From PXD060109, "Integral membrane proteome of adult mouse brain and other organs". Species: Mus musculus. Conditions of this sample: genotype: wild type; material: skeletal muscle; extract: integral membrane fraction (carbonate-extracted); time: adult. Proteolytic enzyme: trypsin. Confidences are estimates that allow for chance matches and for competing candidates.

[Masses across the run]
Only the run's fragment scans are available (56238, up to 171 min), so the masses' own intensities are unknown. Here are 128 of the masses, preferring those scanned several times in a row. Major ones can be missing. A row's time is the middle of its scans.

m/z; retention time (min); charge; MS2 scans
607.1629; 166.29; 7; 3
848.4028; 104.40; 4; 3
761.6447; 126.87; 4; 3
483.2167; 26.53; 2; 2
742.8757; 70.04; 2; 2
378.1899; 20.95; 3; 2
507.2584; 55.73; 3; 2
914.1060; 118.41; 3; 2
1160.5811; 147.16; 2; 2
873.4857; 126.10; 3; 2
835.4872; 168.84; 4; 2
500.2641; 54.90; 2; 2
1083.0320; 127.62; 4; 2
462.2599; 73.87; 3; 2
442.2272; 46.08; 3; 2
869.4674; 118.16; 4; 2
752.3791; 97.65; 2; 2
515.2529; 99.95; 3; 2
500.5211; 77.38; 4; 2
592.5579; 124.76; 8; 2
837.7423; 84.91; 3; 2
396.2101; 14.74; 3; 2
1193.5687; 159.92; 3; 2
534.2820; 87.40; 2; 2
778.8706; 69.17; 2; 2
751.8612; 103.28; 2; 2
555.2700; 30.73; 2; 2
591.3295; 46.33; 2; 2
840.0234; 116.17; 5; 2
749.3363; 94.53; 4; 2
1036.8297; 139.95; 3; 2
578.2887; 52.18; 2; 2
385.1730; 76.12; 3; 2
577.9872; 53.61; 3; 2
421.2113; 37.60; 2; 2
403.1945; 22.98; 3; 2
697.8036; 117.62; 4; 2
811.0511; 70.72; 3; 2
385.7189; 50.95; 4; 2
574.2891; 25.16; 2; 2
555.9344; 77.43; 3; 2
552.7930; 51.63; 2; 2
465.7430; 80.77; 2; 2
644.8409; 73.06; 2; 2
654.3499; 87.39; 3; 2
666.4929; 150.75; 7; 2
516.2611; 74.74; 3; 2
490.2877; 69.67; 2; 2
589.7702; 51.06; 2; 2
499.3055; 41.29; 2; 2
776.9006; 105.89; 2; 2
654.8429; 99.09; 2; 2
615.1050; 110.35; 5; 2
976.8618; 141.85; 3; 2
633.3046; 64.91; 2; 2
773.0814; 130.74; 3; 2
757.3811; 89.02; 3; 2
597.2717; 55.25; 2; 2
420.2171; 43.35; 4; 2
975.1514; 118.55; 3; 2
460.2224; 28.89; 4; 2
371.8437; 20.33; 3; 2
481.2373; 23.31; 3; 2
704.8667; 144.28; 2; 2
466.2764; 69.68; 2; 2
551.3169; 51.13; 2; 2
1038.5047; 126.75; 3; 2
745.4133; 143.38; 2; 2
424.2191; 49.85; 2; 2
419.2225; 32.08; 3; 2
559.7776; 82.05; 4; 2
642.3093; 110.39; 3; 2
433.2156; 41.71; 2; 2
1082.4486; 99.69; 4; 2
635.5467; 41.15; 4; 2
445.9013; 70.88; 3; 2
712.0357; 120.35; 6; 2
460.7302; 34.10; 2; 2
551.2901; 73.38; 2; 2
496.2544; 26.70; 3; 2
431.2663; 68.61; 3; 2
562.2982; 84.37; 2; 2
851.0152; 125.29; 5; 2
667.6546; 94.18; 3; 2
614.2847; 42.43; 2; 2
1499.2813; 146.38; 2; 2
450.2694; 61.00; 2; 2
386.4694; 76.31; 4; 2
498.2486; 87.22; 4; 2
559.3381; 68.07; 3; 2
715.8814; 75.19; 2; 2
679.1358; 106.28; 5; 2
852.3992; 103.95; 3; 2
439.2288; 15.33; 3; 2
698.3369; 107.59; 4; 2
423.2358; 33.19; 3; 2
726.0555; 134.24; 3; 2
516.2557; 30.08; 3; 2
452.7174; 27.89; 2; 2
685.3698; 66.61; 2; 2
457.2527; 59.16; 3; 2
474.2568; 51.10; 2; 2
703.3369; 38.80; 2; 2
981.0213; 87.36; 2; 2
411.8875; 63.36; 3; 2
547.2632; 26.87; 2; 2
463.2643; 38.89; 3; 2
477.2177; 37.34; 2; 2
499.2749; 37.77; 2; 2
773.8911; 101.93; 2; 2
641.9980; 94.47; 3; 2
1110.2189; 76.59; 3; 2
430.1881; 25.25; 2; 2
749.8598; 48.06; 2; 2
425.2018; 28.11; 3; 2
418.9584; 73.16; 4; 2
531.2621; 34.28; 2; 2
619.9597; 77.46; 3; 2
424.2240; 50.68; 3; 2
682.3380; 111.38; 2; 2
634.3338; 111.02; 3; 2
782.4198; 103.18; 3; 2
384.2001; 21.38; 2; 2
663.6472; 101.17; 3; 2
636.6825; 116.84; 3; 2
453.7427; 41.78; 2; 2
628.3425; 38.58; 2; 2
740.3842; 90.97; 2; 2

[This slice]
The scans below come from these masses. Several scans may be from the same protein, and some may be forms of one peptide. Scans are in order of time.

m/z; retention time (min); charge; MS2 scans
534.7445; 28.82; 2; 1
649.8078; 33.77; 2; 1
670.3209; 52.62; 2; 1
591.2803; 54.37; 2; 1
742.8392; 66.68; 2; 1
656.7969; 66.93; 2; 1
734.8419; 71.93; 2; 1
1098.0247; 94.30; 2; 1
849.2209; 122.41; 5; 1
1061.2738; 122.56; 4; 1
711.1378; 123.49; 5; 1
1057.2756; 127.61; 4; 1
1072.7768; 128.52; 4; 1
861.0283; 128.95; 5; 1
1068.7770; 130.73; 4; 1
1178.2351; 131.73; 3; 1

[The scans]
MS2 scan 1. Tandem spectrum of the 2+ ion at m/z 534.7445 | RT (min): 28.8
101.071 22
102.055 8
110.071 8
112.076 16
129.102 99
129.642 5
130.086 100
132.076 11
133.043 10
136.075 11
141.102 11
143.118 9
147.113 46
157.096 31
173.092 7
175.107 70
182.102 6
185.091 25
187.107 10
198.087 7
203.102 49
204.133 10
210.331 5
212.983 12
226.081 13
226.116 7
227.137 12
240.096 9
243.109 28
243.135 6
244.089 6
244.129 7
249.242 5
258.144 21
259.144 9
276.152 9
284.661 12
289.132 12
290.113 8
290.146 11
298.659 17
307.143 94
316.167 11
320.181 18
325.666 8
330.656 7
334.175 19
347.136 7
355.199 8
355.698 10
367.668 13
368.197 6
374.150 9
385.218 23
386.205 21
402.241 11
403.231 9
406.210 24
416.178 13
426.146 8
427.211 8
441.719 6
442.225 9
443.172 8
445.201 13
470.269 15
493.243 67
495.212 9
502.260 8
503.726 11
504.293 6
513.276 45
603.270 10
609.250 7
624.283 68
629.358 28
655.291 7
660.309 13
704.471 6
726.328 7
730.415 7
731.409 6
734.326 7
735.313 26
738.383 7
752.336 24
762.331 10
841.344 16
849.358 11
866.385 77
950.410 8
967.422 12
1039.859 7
Annotated peaks:
imm. Q	101.071
y(1)-H2O	129.102
y(1)-NH3	130.086
imm. C(cam)	133.043
y(1)	147.113
a(2)	175.107
b(2)-H2O	185.091
int SV	187.107
b(2)	203.102
int NQ	243.109
y(2)-H2O	289.132
y(2)-NH3	290.113
y(2)	307.143
int QMS	347.136
y(6)-H2O++	367.668
int NQM	374.150
y(3)	406.210
b(4)	445.201
y(4)	493.243
y(5)	624.283
y(6)-H2O	734.326
y(6)-NH3	735.313
y(6)	752.336
b(7)	762.331
y(7)-NH3	849.358
y(7)	866.385
y(8)-NH3	950.410
y(8)	967.422
Best hit: TTNQMSVC(+57.02)K
Confidence in the match: confident, 99%
Protein: Sarcoplasmic/endoplasmic reticulum calcium ATPase 1 (Atp2a1, Q8R429)

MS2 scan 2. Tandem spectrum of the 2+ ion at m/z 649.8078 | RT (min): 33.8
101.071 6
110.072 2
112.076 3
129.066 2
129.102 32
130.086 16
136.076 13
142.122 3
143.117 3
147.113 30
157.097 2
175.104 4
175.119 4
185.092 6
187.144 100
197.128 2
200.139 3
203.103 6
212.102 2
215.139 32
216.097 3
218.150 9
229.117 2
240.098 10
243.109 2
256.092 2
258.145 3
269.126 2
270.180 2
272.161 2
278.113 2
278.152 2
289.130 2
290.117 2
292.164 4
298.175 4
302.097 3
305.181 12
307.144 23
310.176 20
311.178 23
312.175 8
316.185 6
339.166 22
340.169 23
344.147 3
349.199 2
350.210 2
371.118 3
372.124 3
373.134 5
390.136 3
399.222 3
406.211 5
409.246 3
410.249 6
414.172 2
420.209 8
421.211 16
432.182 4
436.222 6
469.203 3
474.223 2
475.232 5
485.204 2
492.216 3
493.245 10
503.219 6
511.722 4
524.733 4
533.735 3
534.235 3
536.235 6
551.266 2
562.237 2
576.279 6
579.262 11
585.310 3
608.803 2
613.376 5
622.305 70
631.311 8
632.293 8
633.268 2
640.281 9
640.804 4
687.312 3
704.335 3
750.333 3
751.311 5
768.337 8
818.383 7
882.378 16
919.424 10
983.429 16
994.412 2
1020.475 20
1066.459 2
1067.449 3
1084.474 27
Compared with scan 1, this peptide measures about 230.13 Da heavier. Recurring here: that scan's y(1), y(2), y(3) and y(4).
Annotated peaks:
imm. Q	101.071
y(1)-H2O	129.102
y(1)-NH3	130.086
y(1)	147.113
int TT-H2O	185.092
a(2)	187.144
b(2)-H2O	197.128
int TT	203.103
b(2)	215.139
int TN	216.097
int NQ	243.109
y(2)-H2O	289.130
y(2)-NH3	290.117
b(3)-H2O	298.175
y(2)	307.144
b(3)	316.185
b(4)-H2O	399.222
y(3)	406.211
y(4)-H2O	475.232
y(8)++	492.216
y(4)	493.245
y(9)-H2O++	533.735
y(9)-H2O++ M+1	534.235
y(5)-CH4SO	576.279
y(5)	640.281
precursor-H2O++	640.804
y(6)-CH4SO	704.335
y(6)-H2O	750.333
y(6)-NH3	751.311
y(6)	768.337
y(7)-CH4SO	818.383
y(7)	882.378
y(8)-CH4SO	919.424
y(8)	983.429
y(9)-CH4SO	1020.475
y(9)-H2O	1066.459
y(9)-NH3	1067.449
y(9)	1084.474
Best hit: TLTTNQM(+15.99)SVC(+57.02)K
Confidence in the match: confident, 99%
Protein: Sarcoplasmic/endoplasmic reticulum calcium ATPase 1 (Atp2a1, Q8R429)

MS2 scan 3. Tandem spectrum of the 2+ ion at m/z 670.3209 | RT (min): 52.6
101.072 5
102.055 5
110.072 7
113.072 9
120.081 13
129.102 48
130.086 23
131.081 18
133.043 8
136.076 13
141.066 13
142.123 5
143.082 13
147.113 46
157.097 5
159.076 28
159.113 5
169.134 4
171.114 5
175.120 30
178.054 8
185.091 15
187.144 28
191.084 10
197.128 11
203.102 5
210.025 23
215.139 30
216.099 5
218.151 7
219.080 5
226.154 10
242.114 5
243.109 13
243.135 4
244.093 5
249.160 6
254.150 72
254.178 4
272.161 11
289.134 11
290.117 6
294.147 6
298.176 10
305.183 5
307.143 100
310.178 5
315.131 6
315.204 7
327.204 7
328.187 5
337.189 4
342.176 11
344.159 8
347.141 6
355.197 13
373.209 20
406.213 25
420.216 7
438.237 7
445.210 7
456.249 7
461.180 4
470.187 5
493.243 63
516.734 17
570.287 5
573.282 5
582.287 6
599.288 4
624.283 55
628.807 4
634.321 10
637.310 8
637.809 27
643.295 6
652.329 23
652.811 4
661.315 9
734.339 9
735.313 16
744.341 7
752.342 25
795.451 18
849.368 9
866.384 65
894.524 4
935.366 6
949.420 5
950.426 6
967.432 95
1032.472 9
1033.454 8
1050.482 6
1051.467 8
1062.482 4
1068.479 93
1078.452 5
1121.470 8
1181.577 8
Against scan 1, the neutral mass is about 271.15 Da heavier. Recurring here: that scan's y(1), y(2), y(3), y(4), y(5), y(6), y(7) and y(8).
Annotated peaks:
imm. Q	101.072
y(1)-H2O	129.102
y(1)-NH3	130.086
a(2)	131.081
imm. C(cam)	133.043
b(2)-H2O	141.066
y(1)	147.113
b(2)	159.076
int TT-H2O	185.091
int TL-CO	187.144
int MS-CO	191.084
int TL-H2O	197.128
int TT	203.102
int TL	215.139
int TN	216.099
int MS	219.080
int NQ	243.109
b(3)-H2O	254.150
b(3)	272.161
y(2)-H2O	289.134
y(2)-NH3	290.117
y(2)	307.143
int TNQ	344.159
b(4)-H2O	355.197
b(4)	373.209
y(3)	406.213
b(5)-H2O	456.249
int NQMS	461.180
y(4)	493.243
b(6)-H2O	570.287
y(5)	624.283
precursor-H2O++	661.315
y(6)-NH3	735.313
y(6)	752.342
y(7)	866.384
y(8)-H2O	949.420
y(8)	967.432
y(9)	1068.479
Best hit: GTLTTNQMSVC(+57.02)K
Confidence in the match: confident, 99%
Protein: Sarcoplasmic/endoplasmic reticulum calcium ATPase 1 (Atp2a1, Q8R429)

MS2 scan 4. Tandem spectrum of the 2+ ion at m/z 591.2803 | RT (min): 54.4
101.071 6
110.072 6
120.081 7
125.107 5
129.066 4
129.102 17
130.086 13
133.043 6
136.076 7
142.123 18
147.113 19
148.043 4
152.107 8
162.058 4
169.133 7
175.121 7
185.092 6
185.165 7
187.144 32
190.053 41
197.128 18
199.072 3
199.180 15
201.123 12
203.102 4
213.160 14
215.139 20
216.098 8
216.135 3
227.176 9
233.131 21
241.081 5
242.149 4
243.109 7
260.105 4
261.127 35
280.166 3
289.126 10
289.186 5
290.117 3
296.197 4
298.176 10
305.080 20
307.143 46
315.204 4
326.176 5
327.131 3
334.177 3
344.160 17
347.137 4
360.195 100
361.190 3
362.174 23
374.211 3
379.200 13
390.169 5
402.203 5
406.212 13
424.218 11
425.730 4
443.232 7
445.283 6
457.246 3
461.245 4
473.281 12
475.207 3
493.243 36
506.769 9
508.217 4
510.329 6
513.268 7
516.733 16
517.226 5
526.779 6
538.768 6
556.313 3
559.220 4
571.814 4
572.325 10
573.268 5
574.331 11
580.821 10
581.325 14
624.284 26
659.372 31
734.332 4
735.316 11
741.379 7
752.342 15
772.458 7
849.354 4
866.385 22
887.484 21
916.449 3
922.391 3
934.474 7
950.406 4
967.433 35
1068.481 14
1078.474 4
Relative to scan 1, the neutral mass is about 113.07 Da heavier. Recurring here: scan 1's y(1), y(2), y(3), y(4), y(5), y(6), y(7) and y(8).
Annotated peaks:
imm. Q	101.071
y(1)-H2O	129.102
y(1)-NH3	130.086
imm. C(cam)	133.043
y(1)	147.113
a(2)	187.144
b(2)-H2O	197.128
b(2)	215.139
y(2)-NH3	290.117
b(3)-H2O	298.176
y(2)	307.143
int QMS	347.137
y(3)	406.212
y(4)	493.243
y(5)	624.284
y(6)-H2O	734.332
y(6)-NH3	735.316
y(6)	752.342
y(7)-NH3	849.354
y(7)	866.385
y(8)-NH3	950.406
y(8)	967.433
y(9)	1068.481
Best hit: LTTNQMSVC(+57.02)K
Confidence in the match: probable, 90%
Protein: Sarcoplasmic/endoplasmic reticulum calcium ATPase 1 (Atp2a1, Q8R429)

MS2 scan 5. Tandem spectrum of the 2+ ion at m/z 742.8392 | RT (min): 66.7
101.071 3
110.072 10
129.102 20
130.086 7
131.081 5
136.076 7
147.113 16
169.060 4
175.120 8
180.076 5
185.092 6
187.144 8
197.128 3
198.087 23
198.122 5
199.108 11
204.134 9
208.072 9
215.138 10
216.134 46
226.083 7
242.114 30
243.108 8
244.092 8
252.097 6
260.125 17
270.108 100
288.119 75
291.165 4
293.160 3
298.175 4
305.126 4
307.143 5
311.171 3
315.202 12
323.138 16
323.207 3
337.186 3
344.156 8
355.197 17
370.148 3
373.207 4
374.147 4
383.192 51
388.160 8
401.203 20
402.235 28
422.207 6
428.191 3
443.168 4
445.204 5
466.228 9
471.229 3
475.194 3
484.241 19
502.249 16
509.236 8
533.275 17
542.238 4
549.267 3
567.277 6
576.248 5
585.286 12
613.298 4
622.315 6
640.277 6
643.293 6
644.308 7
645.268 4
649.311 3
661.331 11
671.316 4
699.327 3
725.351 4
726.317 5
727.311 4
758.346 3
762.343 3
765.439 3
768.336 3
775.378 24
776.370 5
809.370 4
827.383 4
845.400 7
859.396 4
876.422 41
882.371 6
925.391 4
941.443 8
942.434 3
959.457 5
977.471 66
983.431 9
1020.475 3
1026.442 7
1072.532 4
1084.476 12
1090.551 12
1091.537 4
Compared with scan 2, this peptide measures about 186.06 Da heavier. Shared peaks include scan 2's y(1), y(2), y(5), y(6), y(8) and y(9). Moved by the same mass: scan 2's b(2) to 401.203 (b(4) here), b(3) to 502.249 (b(5) here).
Annotated peaks:
imm. Q	101.071
y(1)-H2O	129.102
y(1)-NH3	130.086
y(1)	147.113
b(2)-H2O	169.060
a(3)	260.125
b(3)-H2O	270.108
b(3)	288.119
y(2)	307.143
int TNQ	344.156
a(4)	373.207
b(4)-H2O	383.192
b(4)	401.203
int TTNQ	445.204
b(5)-H2O	484.241
b(5)	502.249
b(6)-H2O	585.286
y(5)	640.277
b(7)-H2O	699.327
y(6)	768.336
b(8)-H2O	827.383
b(8)	845.400
y(8)	983.431
y(9)-CH4SO	1020.475
y(9)	1084.476
Best hit: (+27.99)-TGTLTTNQM(+15.99)SVC(+57.02)K
Confidence in the match: probable, 90%
Protein: Sarcoplasmic/endoplasmic reticulum calcium ATPase 1 (Atp2a1, Q8R429)

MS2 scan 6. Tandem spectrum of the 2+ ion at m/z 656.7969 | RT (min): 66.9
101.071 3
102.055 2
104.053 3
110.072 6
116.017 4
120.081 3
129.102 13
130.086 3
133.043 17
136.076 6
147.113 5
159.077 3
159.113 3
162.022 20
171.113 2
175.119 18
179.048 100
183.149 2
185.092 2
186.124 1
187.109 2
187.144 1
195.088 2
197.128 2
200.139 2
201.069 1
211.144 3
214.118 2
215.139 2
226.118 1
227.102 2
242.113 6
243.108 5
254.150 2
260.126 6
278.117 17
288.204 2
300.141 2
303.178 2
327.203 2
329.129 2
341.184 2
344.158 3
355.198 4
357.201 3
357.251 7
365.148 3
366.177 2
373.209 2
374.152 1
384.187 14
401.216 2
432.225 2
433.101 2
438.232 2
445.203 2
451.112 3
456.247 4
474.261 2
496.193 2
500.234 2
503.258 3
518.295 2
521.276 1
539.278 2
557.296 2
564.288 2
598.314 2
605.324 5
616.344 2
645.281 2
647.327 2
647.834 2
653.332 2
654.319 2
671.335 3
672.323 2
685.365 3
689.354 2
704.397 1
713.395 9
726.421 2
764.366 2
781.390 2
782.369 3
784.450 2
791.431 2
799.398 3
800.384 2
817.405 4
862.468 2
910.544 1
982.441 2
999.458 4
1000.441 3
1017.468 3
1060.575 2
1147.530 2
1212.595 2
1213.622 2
Annotated peaks:
imm. Q	101.071
imm. M	104.053
imm. C(cam)	133.043
b(2)	159.077
y(1)	179.048
b(3)-H2O	242.113
b(3)	260.126
y(2)	278.117
int TNQ	344.158
b(4)-H2O	355.198
y(3)	365.148
b(4)	373.209
int NQM	374.152
int TTNQ	445.203
b(5)-H2O	456.247
b(5)	474.261
y(4)	496.193
b(6)-H2O	557.296
b(7)-H2O	671.335
b(7)-NH3	672.323
b(7)	689.354
b(8)-H2O	799.398
b(8)-NH3	800.384
b(8)	817.405
b(10)-H2O	1017.468
Best hit: TGTLTTNQMSVC(+57.02)
Confidence in the match: confident, 99%
Protein: Sarcoplasmic/endoplasmic reticulum calcium ATPase 1 (Atp2a1, Q8R429) (or a close relative)

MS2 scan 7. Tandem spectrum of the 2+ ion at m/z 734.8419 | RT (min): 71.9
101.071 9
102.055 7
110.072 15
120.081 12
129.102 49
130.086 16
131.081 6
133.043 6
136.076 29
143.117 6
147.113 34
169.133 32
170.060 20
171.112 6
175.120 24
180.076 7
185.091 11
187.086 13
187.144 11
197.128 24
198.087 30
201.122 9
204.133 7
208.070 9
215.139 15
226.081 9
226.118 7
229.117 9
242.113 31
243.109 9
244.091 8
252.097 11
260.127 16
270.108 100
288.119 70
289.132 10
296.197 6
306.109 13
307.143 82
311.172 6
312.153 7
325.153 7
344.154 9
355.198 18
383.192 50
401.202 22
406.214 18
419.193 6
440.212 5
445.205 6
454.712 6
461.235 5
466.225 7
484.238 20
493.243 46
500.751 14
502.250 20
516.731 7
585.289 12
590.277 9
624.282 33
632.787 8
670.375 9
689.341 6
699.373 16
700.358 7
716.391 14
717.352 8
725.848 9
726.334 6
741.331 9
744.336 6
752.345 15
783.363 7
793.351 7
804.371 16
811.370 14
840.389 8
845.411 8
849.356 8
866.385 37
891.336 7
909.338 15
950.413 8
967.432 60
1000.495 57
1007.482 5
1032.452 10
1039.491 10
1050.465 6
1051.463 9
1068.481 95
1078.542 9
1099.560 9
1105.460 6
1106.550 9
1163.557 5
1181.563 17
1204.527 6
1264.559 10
Compared with scan 5, the neutral mass is about 15.99 Da lighter. Recurring here: that scan's b(3), b(4), b(5), y(1) and y(2). Moved by the same mass: scan 5's y(5) to 624.282, y(6) to 752.345, y(8) to 967.432, y(9) to 1068.481.
Annotated peaks:
imm. Q	101.071
a(1)	102.055
y(1)-H2O	129.102
y(1)-NH3	130.086
imm. C(cam)	133.043
y(1)	147.113
int TL-CO	187.144
int TL-H2O	197.128
int TL	215.139
int NQ	243.109
a(3)	260.127
b(3)-H2O	270.108
b(3)	288.119
y(2)-H2O	289.132
y(2)	307.143
int TNQ	344.154
b(4)-H2O	383.192
b(4)	401.202
y(3)	406.214
int TTNQ	445.205
b(5)-H2O	484.238
y(4)	493.243
b(5)	502.250
b(6)-H2O	585.289
y(5)	624.282
precursor-NH3++	726.334
y(6)	752.345
y(7)-NH3	849.356
y(7)	866.385
y(8)-NH3	950.413
y(8)	967.432
y(9)-H2O	1050.465
y(9)-NH3	1051.463
y(9)	1068.481
y(10)-H2O	1163.557
y(10)	1181.563
Best hit: (+27.99)-TGTLTTNQMSVC(+57.02)K
Confidence in the match: probable, 85%
Also possible: something unlisted - unlikely, 15%
Protein: Sarcoplasmic/endoplasmic reticulum calcium ATPase 1 (Atp2a1, Q8R429)

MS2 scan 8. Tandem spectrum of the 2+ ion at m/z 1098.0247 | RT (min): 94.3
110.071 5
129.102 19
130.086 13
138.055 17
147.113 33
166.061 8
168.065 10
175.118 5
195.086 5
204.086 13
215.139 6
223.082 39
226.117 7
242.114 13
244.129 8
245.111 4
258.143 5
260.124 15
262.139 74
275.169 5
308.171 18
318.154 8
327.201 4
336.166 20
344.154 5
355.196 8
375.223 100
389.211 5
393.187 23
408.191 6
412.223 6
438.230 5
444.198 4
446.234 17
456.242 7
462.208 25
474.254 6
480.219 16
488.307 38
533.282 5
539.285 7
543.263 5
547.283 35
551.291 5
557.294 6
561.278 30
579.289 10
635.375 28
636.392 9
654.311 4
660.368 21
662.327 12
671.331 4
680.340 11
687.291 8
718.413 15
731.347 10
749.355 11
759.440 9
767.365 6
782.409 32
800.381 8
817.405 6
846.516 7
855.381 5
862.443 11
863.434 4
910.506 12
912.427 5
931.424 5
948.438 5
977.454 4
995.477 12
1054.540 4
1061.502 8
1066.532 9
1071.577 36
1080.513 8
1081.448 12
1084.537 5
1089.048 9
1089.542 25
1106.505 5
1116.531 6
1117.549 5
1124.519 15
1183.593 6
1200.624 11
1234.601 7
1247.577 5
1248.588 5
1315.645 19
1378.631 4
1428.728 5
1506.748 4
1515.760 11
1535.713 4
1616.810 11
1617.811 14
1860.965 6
Compared with scan 6, the neutral mass is about 882.46 Da heavier. The peaks in common include that scan's b(3), b(5) and b(8). Shifted by that mass: that scan's y(1) to 1061.502 (y(8) here), y(4) to 1378.631 (y(11) here).
Annotated peaks:
y(1)-H2O	129.102
y(1)-NH3	130.086
y(1)	147.113
b(3)-H2O	242.114
y(2)-H2O	244.129
y(2)-NH3	245.111
b(3)	260.124
y(2)	262.139
int TNQ	344.154
b(4)-H2O	355.196
y(3)	375.223
int M(+15.99)FI	408.191
b(5)-H2O	456.242
b(5)	474.254
y(4)	488.307
b(6)-H2O	557.294
y(5)	635.375
b(7)-H2O	671.331
y(6)-CH4SO	718.413
y(6)	782.409
b(8)-NH3	800.381
b(8)	817.405
y(7)	910.506
b(9)-NH3	931.424
b(9)	948.438
y(8)	1061.502
b(11)-H2O	1116.531
y(10)-CH4SO	1183.593
y(11)	1378.631
Best hit: TGTLTTNQMSVC(+47.98)KM(+15.99)FIIDK
Confidence in the match: probable, 90%
Protein: Sarcoplasmic/endoplasmic reticulum calcium ATPase 1 (Atp2a1, Q8R429)

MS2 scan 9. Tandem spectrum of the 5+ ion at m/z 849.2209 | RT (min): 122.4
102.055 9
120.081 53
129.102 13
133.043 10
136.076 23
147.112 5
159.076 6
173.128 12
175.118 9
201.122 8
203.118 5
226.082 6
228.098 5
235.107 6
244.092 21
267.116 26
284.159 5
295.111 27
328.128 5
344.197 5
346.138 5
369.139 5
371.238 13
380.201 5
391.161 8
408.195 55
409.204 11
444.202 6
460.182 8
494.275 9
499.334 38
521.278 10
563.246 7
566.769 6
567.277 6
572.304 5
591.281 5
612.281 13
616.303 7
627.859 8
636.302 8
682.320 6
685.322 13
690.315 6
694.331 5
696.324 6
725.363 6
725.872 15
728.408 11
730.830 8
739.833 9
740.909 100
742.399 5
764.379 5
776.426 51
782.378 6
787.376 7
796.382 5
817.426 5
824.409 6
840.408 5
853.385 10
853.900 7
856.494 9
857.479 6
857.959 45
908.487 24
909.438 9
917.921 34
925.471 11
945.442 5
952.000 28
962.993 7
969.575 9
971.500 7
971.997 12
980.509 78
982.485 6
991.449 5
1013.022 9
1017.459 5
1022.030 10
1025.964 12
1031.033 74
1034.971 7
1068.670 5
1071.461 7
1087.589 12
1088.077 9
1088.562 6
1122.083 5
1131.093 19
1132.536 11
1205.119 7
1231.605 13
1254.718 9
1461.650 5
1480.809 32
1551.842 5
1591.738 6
Annotated peaks:
imm. E	102.055
imm. F	120.081
imm. C(cam)	133.043
imm. Y	136.076
int TG	159.076
int SL-CO	173.128
y(1)	175.118
int SL	201.122
int NE-H2O	226.082
int FS	235.107
int NE	244.092
a(2)	267.116
b(2)	295.111
b(3)-CH4SO	344.197
int VD(-18.01)GD	369.139
y(3)	371.238
a(3)	380.201
int NEF	391.161
b(3)	408.195
y(13)+++	494.275
y(4)	499.334
b(4)	521.278
b(10)++	566.769
b(10)++ M+1	567.277
y(15)+++	572.304
b(11)++	616.303
y(11)++	627.859
b(5)	636.302
b(12)++	696.324
y(6)	728.408
b(13)-H2O++	730.830
b(13)++	739.833
y(13)++	740.909
y(14)++	776.426
b(14)-H2O++	787.376
b(14)++	796.382
y(7)	856.494
y(15)++	857.959
y(16)++	908.487
b(16)++	917.921
y(17)++	952.000
y(8)	969.575
y(18)-H2O++	971.500
y(18)-NH3++	971.997
y(18)++	980.509
b(17)++	991.449
y(19)-H2O++	1022.030
b(18)-H2O++	1025.964
y(19)++	1031.033
b(18)++	1034.971
y(20)++	1087.589
y(21)-H2O++	1122.083
y(21)++	1131.093
b(10)	1132.536
b(11)	1231.605
y(11)	1254.718
b(13)-NH3	1461.650
y(13)	1480.809
y(14)	1551.842
b(14)	1591.738
Best hit: M(+15.99)FIIDKVD(-18.01)GDVC(+57.02)SLNEFSITGSTYAPEGEVLKNDKPVR
Confidence in the match: possible, 40%
Also possible: M(+15.99)FIIDKVDGD(-18.01)VC(+57.02)SLNEFSITGSTYAPEGEVLKNDKPVR - possible, 40%; M(+15.99)FIID(-18.01)KVDGDVC(+57.02)SLNEFSITGSTYAPEGEVLKNDKPVR - unlikely, 5%
Localization is not certain.
Protein: Sarcoplasmic/endoplasmic reticulum calcium ATPase 1 (Atp2a1, Q8R429)

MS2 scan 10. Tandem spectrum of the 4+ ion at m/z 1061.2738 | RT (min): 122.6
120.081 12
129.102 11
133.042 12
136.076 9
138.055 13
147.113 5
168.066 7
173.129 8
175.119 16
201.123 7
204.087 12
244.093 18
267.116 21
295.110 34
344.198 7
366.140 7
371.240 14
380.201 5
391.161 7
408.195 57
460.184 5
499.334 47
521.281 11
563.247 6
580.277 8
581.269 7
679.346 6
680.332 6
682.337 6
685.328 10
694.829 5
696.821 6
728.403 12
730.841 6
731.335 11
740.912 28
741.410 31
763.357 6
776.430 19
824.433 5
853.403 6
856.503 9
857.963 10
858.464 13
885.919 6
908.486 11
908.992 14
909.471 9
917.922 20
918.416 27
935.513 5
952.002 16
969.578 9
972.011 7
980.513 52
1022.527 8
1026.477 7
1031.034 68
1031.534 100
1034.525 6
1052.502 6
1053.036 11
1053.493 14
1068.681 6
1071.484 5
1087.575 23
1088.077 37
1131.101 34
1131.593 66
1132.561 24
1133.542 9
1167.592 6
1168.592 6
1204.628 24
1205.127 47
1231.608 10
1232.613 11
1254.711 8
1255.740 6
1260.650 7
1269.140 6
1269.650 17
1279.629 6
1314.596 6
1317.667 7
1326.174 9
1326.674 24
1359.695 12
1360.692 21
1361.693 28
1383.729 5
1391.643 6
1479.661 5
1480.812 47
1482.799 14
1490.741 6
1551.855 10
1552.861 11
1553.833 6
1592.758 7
Annotated peaks:
imm. F	120.081
imm. C(cam)	133.042
imm. Y	136.076
int SL-CO	173.129
y(1)	175.119
int SL	201.123
int NE	244.093
a(2)	267.116
b(2)	295.110
b(3)-CH4SO	344.198
y(3)	371.240
a(3)	380.201
int NEF	391.161
b(3)	408.195
y(4)	499.334
b(4)	521.281
y(6)	728.403
b(13)-H2O++	730.841
b(13)-NH3++	731.335
y(13)++	740.912
y(13)++ M+1	741.410
y(14)++	776.430
b(15)++	853.403
y(7)	856.503
y(15)++	857.963
y(15)++ M+1	858.464
y(16)++	908.486
y(16)++ M+1	908.992
b(16)++	917.922
b(16)++ M+1	918.416
y(17)++	952.002
y(8)	969.578
y(18)-NH3++	972.011
y(18)++	980.513
y(19)-NH3++	1022.527
y(19)++	1031.034
y(19)++ M+1	1031.534
y(20)++	1087.575
y(20)++ M+1	1088.077
y(21)++	1131.101
b(20)-NH3++	1133.542
y(22)++	1204.628
y(22)++ M+1	1205.127
b(11)	1231.608
b(11) M+1	1232.613
y(11)	1254.711
y(23)-NH3++	1260.650
y(23)++	1269.140
y(23)++ M+1	1269.650
y(24)-NH3++	1317.667
y(24)++	1326.174
y(24)++ M+1	1326.674
b(12)	1391.643
y(13)	1480.812
y(14)	1551.855
y(14) M+1	1552.861
Best hit: M(+15.99)FIIDKVD(-18.01)GDVC(+57.02)SLNEFSITGSTYAPEGEVLKNDKPVR
Confidence in the match: unlikely, 30%
Also possible: M(+15.99)FIID(-18.01)KVDGDVC(+57.02)SLNEFSITGSTYAPEGEVLKNDKPVR - unlikely, 30%; M(+15.99)FIIDKVDGD(-18.01)VC(+57.02)SLNEFSITGSTYAPEGEVLKNDKPVR - unlikely, 30%; something unlisted - unlikely, 10%
Localization is not certain.
Protein: Sarcoplasmic/endoplasmic reticulum calcium ATPase 1 (Atp2a1, Q8R429)

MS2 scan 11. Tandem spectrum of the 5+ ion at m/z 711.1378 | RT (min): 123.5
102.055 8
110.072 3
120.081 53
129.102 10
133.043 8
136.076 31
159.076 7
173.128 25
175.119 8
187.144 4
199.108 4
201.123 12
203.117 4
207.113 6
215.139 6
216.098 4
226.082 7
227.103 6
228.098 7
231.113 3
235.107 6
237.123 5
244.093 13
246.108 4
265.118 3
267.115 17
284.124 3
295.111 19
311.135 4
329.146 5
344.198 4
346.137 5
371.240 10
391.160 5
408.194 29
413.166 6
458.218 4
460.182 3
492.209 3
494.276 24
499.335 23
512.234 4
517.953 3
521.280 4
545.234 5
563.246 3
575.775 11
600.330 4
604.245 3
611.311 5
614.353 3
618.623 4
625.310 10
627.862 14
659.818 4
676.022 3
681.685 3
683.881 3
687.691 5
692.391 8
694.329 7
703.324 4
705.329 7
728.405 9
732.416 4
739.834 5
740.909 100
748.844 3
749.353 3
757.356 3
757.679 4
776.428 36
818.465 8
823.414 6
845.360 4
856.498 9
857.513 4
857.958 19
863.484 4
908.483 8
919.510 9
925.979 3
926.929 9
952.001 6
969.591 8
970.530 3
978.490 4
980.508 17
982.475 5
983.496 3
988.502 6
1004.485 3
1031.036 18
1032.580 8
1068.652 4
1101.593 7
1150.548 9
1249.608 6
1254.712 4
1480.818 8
Annotated peaks:
imm. E	102.055
imm. F	120.081
y(1)-H2O	129.102
imm. C(cam)	133.043
imm. Y	136.076
int TGS-H2O	228.098
b(2)-CH4SO	231.113
int TGS	246.108
a(2)	267.115
int PEG	284.124
b(2)	295.111
b(3)-CH4SO	344.198
int NEF	391.160
b(3)	408.194
int PEGE	413.166
int PEGEV	512.234
b(4)	521.280
b(10)++	575.775
b(11)++	625.310
b(12)++	705.329
b(13)-H2O++	739.834
b(13)++	748.844
b(7)	863.484
b(16)++	926.929
b(8)	978.490
y(9)-NH3	988.502
b(10)	1150.548
b(11)	1249.608
Best hit: M(+15.99)FIIDKVDGDVC(+57.02)SLNEFSITGSTYAPEGEVLK as its M+1 isotope
Confidence in the match: unlikely, 35%
Also possible: M(+15.99)FIIDKVDGDVC(+57.02)SLN(+0.98)EFSITGSTYAPEGEVLK - unlikely, 25%; something unlisted - possible, 40%
Either deamidation, or the instrument picked a heavier isotope.
Protein: Sarcoplasmic/endoplasmic reticulum calcium ATPase 1 (Atp2a1, Q8R429), if the peptide is right

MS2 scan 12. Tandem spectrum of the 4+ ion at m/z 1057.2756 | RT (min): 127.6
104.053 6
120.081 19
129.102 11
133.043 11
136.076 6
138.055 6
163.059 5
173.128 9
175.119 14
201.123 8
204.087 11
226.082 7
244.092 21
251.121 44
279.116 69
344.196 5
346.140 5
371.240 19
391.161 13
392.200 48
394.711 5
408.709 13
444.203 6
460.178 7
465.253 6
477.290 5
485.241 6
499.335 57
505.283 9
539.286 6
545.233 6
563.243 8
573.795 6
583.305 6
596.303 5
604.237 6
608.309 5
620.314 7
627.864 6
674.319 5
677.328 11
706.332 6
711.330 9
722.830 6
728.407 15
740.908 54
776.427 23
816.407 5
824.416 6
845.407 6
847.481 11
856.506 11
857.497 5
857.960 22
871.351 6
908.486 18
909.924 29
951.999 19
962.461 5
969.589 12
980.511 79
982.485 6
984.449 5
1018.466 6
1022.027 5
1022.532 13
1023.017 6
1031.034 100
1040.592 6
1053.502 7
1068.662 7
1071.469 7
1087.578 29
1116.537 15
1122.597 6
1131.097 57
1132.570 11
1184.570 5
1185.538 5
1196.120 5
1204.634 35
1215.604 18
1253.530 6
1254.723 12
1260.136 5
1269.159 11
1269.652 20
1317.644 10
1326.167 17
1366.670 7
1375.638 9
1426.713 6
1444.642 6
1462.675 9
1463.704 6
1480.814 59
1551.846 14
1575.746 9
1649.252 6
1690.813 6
Annotated peaks:
imm. M	104.053
imm. F	120.081
imm. C(cam)	133.043
imm. Y	136.076
int SL-CO	173.128
y(1)	175.119
int SL	201.123
int NE-H2O	226.082
int NE	244.092
a(2)	251.121
b(2)	279.116
y(3)	371.240
int NEF	391.161
b(3)	392.200
a(4)	477.290
y(4)	499.335
b(4)	505.283
b(11)++	608.309
b(5)	620.314
y(11)++	627.864
b(13)-H2O++	722.830
y(6)	728.407
y(13)++	740.908
y(14)++	776.427
b(15)++	845.407
b(7)	847.481
y(7)	856.506
y(15)++	857.960
y(16)++	908.486
b(16)++	909.924
y(17)++	951.999
y(8)	969.589
y(18)++	980.511
b(18)-NH3++	1018.466
y(19)-H2O++	1022.027
y(19)-NH3++	1022.532
y(19)++	1031.034
y(9)	1068.662
y(20)++	1087.578
b(10)	1116.537
y(21)++	1131.097
y(22)-NH3++	1196.120
y(22)++	1204.634
b(11)	1215.604
y(11)	1254.723
y(23)-H2O++	1260.136
y(23)++	1269.159
y(23)++ M+1	1269.652
y(24)-NH3++	1317.644
y(24)++	1326.167
b(12)	1375.638
b(13)-H2O	1444.642
b(13)	1462.675
y(13)	1480.814
y(14)	1551.846
b(14)	1575.746
Best hit: MFIIDKVD(-18.01)GDVC(+57.02)SLNEFSITGSTYAPEGEVLKNDKPVR
Confidence in the match: possible, 45%
Also possible: MFIIDKVDGD(-18.01)VC(+57.02)SLNEFSITGSTYAPEGEVLKNDKPVR - possible, 45%; something unlisted - unlikely, 10%
Localization is not certain.
Protein: Sarcoplasmic/endoplasmic reticulum calcium ATPase 1 (Atp2a1, Q8R429)

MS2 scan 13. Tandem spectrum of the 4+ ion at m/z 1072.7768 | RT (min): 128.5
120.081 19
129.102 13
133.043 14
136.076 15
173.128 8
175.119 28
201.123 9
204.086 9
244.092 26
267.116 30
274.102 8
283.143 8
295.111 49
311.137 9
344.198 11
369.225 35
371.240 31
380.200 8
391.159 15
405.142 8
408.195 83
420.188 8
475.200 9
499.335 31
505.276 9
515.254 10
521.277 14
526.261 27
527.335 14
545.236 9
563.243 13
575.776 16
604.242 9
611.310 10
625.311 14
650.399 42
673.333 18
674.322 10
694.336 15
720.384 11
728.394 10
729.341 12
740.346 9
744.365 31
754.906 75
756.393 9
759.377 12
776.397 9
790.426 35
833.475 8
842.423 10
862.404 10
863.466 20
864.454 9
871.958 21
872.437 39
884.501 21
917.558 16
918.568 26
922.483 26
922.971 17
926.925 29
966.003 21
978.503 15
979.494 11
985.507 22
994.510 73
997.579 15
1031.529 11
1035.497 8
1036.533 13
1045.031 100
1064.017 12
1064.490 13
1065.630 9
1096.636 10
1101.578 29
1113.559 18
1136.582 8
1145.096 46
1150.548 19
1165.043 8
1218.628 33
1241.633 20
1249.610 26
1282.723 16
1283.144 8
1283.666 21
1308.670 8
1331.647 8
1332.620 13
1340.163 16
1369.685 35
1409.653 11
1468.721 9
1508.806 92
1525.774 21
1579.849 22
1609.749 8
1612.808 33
Annotated peaks:
imm. F	120.081
imm. C(cam)	133.043
imm. Y	136.076
int SL-CO	173.128
y(1)	175.119
int SL	201.123
int NE	244.092
a(2)	267.116
b(2)	295.111
b(3)-CH4SO	344.198
y(3)	371.240
a(3)	380.200
int NEF	391.159
b(3)	408.195
int C(+57.02)SLN	475.200
b(4)	521.277
y(4)	527.335
b(10)++	575.776
b(11)++	625.311
y(13)++	754.906
y(6)	756.393
y(14)++	790.426
b(15)++	862.404
b(7)	863.466
y(15)++	871.958
y(7)	884.501
y(16)++	922.483
b(16)++	926.925
y(17)++	966.003
b(8)	978.503
y(18)-H2O++	985.507
y(18)++	994.510
y(8)	997.579
y(19)-NH3++	1036.533
y(19)++	1045.031
y(9)	1096.636
y(20)++	1101.578
y(21)-NH3++	1136.582
y(21)++	1145.096
b(10)	1150.548
y(22)++	1218.628
b(11)	1249.610
y(11)	1282.723
y(23)++	1283.144
y(24)-NH3++	1331.647
y(24)++	1340.163
b(12)	1409.653
y(13)	1508.806
y(14)	1579.849
b(14)	1609.749
Best hit: M(+15.99)FIIDKVDGDVC(+57.02)SLNEFSITGSTYAPEGEVLKNDK(+27.99)PVR
Confidence in the match: possible, 50%
Also possible: M(+15.99)FIIDKVDGDVC(+57.02)SLNEFSITGSTYAPEGEVLK(+27.99)NDKPVR - unlikely, 35%; something unlisted - unlikely, 15%
Localization is not certain.
Protein: Sarcoplasmic/endoplasmic reticulum calcium ATPase 1 (Atp2a1, Q8R429)

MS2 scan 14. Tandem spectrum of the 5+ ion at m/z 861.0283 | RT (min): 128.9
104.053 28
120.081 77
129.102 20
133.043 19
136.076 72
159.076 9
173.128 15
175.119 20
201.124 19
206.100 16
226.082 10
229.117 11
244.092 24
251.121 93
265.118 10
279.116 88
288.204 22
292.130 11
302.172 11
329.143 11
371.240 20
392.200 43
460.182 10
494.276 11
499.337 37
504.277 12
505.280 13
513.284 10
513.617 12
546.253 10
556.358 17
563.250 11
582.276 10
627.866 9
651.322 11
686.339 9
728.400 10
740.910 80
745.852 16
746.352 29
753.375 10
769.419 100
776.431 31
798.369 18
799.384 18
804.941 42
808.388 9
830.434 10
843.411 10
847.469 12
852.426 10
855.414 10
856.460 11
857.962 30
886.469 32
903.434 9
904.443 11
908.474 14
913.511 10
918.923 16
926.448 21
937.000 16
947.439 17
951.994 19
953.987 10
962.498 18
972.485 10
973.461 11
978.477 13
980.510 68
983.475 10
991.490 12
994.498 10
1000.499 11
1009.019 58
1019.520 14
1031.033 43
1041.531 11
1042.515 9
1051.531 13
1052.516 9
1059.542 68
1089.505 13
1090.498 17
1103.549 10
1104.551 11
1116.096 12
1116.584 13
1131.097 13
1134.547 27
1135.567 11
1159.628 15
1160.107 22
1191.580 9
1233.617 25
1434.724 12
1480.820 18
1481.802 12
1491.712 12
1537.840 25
Annotated peaks:
imm. M	104.053
imm. F	120.081
imm. C(cam)	133.043
imm. Y	136.076
int TG	159.076
int SL-CO	173.128
y(1)	175.119
int SL	201.124
int NE-H2O	226.082
int ID	229.117
int NE	244.092
a(2)	251.121
int TY	265.118
b(2)	279.116
int SIT	302.172
y(3)	371.240
b(3)	392.200
y(4)	499.337
b(4)	505.280
y(13)+++	513.284
y(13)+++ M+1	513.617
y(10)++	627.866
y(6)	728.400
y(13)++	769.419
y(14)++	804.941
b(7)-NH3	830.434
b(7)	847.469
y(15)++	886.469
y(7)	913.511
b(16)++	918.923
y(16)++	937.000
b(8)	962.498
y(17)++	980.510
b(17)-H2O++	983.475
y(18)-NH3++	1000.499
y(18)++	1009.019
b(9)	1019.520
y(19)++	1059.542
y(20)++	1116.096
b(10)	1134.547
b(11)	1233.617
y(13)	1537.840
Best hit: MFIIDKVDGDVC(+57.02)SLNEFSITGSTYAPEGEVLK(+57.02)NDKPVR
Confidence in the match: possible, 50%
Also possible: MFIIDKVDGDVC(+57.02)SLNEFSITGSTYAPEGEVLKNDK(+57.02)PVR - unlikely, 5%; MFIIDKVDGDVC(+57.02)SLNE(+57.02)FSITGSTYAPEGEVLKNDKPVR - unlikely, 5%; something unlisted - possible, 40%
Localization is not certain.
Protein: Sarcoplasmic/endoplasmic reticulum calcium ATPase 1 (Atp2a1, Q8R429), if the peptide is right

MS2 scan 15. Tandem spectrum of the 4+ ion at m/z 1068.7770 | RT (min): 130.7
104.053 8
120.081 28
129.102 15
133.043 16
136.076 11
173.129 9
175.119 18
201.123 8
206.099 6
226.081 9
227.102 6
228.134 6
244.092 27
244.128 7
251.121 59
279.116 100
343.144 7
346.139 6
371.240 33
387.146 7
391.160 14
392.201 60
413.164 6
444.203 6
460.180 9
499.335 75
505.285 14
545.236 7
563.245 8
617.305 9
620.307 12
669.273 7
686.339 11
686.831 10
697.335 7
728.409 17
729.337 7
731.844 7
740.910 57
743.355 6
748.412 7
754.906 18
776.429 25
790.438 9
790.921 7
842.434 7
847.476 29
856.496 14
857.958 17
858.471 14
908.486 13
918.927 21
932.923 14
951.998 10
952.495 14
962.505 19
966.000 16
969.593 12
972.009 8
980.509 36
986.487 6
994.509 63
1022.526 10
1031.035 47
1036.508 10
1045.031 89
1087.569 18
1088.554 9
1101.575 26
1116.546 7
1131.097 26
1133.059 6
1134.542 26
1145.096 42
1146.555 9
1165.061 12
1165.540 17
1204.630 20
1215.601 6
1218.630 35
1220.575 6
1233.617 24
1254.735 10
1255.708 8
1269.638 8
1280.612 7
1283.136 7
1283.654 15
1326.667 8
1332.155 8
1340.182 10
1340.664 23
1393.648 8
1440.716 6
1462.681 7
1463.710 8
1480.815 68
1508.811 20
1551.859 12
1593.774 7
Annotated peaks:
imm. M	104.053
imm. F	120.081
imm. C(cam)	133.043
imm. Y	136.076
int SL-CO	173.129
y(1)	175.119
int SL	201.123
int NE-H2O	226.081
int PE	227.102
int LN	228.134
int NE	244.092
int DK	244.128
a(2)	251.121
b(2)	279.116
y(3)	371.240
int NEF	391.160
b(3)	392.201
int PEGE	413.164
y(4)	499.335
b(4)	505.285
b(11)++	617.305
b(5)	620.307
b(12)++	697.335
y(6)	728.409
b(13)-H2O++	731.844
y(13)++	740.910
b(6)	748.412
y(14)++	776.429
b(7)	847.476
y(7)	856.496
y(15)++	857.958
y(16)++	908.486
b(16)++	918.927
b(8)	962.505
y(17)++	966.000
y(8)	969.593
y(18)++	994.509
y(19)-NH3++	1036.508
y(19)++	1045.031
y(20)++	1101.575
b(10)-H2O	1116.546
b(10)	1134.542
y(21)++	1145.096
b(11)-H2O	1215.601
y(22)++	1218.630
b(22)-NH3++	1220.575
b(11)	1233.617
y(11)	1254.735
y(23)++	1283.136
y(24)++	1340.182
b(12)	1393.648
b(13)-H2O	1462.681
y(13)	1480.815
y(14)	1551.859
b(14)	1593.774
Best hit: MFIIDKVDGDVC(+57.02)SLNEFSITGS(+27.99)TYAPEGEVLKNDKPVR
Confidence in the match: possible, 55%
Also possible: MFIIDKVDGDVC(+57.02)SLNEFSIT(+27.99)GSTYAPEGEVLKNDKPVR - unlikely, 15%; MFIIDKVDGDVC(+57.02)SLNEFS(+27.99)ITGSTYAPEGEVLKNDKPVR - unlikely, 10%; something unlisted - unlikely, 20%
Localization is not certain.
Protein: Sarcoplasmic/endoplasmic reticulum calcium ATPase 1 (Atp2a1, Q8R429)

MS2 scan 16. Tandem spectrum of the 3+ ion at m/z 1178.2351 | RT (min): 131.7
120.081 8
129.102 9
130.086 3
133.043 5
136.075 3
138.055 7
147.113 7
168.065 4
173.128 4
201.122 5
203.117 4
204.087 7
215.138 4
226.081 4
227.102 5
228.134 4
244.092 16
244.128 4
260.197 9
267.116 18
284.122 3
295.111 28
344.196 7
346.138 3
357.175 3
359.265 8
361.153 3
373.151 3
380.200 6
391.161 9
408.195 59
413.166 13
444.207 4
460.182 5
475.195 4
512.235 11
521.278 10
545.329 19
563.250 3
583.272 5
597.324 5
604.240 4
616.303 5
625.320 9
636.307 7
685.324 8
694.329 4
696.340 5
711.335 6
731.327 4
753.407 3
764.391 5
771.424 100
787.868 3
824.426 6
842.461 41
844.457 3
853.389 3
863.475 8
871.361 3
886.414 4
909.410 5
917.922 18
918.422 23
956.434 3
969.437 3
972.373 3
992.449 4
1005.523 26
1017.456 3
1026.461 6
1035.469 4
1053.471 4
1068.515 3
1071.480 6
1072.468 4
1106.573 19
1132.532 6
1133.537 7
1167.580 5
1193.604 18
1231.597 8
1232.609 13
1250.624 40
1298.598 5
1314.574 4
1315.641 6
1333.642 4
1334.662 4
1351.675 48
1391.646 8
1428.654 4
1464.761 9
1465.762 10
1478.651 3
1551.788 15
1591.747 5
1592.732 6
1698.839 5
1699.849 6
Annotated peaks:
imm. F	120.081
y(1)-H2O	129.102
y(1)-NH3	130.086
imm. C(cam)	133.043
imm. Y	136.075
y(1)	147.113
int SL-CO	173.128
int SL	201.122
int IT	215.138
int NE-H2O	226.081
int PE	227.102
int LN	228.134
int NE	244.092
int DK	244.128
y(2)	260.197
a(2)	267.116
int PEG	284.122
b(2)	295.111
b(3)-CH4SO	344.196
int LNE	357.175
y(3)	359.265
int C(+57.02)SL	361.153
int NEF-H2O	373.151
a(3)	380.200
int NEF	391.161
b(3)	408.195
int PEGE	413.166
int SLNE	444.207
int C(+57.02)SLN	475.195
int PEGEV	512.235
b(4)	521.278
y(5)	545.329
b(11)++	616.303
int PEGEVL	625.320
b(5)	636.307
b(13)-NH3++	731.327
y(7)-H2O	753.407
y(7)	771.424
b(14)-NH3++	787.868
y(8)	842.461
b(7)	863.475
b(16)-NH3++	909.410
b(16)++	917.922
b(16)++ M+1	918.422
y(9)	1005.523
b(18)-NH3++	1026.461
y(10)	1106.573
b(10)	1132.532
b(10) M+1	1133.537
y(11)	1193.604
b(11)	1231.597
y(12)-H2O	1232.609
y(12)	1250.624
y(13)	1351.675
y(14)	1464.761
y(14) M+1	1465.762
y(15)	1551.788
b(14)	1591.747
Best hit: M(+15.99)FIIDKVD(-18.01)GDVC(+57.02)SLNEFSITGSTYAPEGEVLK
Confidence in the match: possible, 45%
Also possible: M(+15.99)FIIDKVDGD(-18.01)VC(+57.02)SLNEFSITGSTYAPEGEVLK - possible, 45%
Localization is not certain.
Protein: Sarcoplasmic/endoplasmic reticulum calcium ATPase 1 (Atp2a1, Q8R429)

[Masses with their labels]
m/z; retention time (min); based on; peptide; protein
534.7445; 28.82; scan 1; TTNQMSVC(+57.02)K; Atp2a1
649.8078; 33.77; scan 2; TLTTNQM(+15.99)SVC(+57.02)K; Atp2a1
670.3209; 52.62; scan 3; GTLTTNQMSVC(+57.02)K; Atp2a1
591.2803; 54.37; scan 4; LTTNQMSVC(+57.02)K; Atp2a1
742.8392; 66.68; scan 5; (+27.99)-TGTLTTNQM(+15.99)SVC(+57.02)K; Atp2a1
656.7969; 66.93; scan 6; TGTLTTNQMSVC(+57.02); Atp2a1 (or a close relative)
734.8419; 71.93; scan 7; (+27.99)-TGTLTTNQMSVC(+57.02)K; Atp2a1
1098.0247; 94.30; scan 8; TGTLTTNQMSVC(+47.98)KM(+15.99)FIIDK; Atp2a1
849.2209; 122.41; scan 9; M(+15.99)FIIDKVD(-18.01)GDVC(+57.02)SLNEFSITGSTYAPEGEVLKNDKPVR (site uncertain); Atp2a1
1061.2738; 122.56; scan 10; M(+15.99)FIIDKVD(-18.01)GDVC(+57.02)SLNEFSITGSTYAPEGEVLKNDKPVR (site uncertain); Atp2a1
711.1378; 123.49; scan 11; M(+15.99)FIIDKVDGDVC(+57.02)SLNEFSITGSTYAPEGEVLK as its M+1 isotope (only a guess); Atp2a1, if the peptide is right
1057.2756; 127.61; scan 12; MFIIDKVD(-18.01)GDVC(+57.02)SLNEFSITGSTYAPEGEVLKNDKPVR (site uncertain); Atp2a1
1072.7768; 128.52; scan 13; M(+15.99)FIIDKVDGDVC(+57.02)SLNEFSITGSTYAPEGEVLKNDK(+27.99)PVR (site uncertain); Atp2a1
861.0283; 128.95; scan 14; MFIIDKVDGDVC(+57.02)SLNEFSITGSTYAPEGEVLK(+57.02)NDKPVR (uncertain); Atp2a1, if the peptide is right
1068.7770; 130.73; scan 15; MFIIDKVDGDVC(+57.02)SLNEFSITGS(+27.99)TYAPEGEVLKNDKPVR (site uncertain); Atp2a1
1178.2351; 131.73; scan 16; M(+15.99)FIIDKVD(-18.01)GDVC(+57.02)SLNEFSITGSTYAPEGEVLK (site uncertain); Atp2a1

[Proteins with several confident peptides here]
- Scans 1, 2, 3, 4, 5, 6, 7, 8, 9, 10, 12, 13, 15 and 16: 9 peptides of Sarcoplasmic/endoplasmic reticulum calcium ATPase 1 (Atp2a1, Q8R429). These scans cover residues 353-403 of its 994 residues. 1 of the peptides could also come from a close relative. Scans 11 and 14 may belong here too.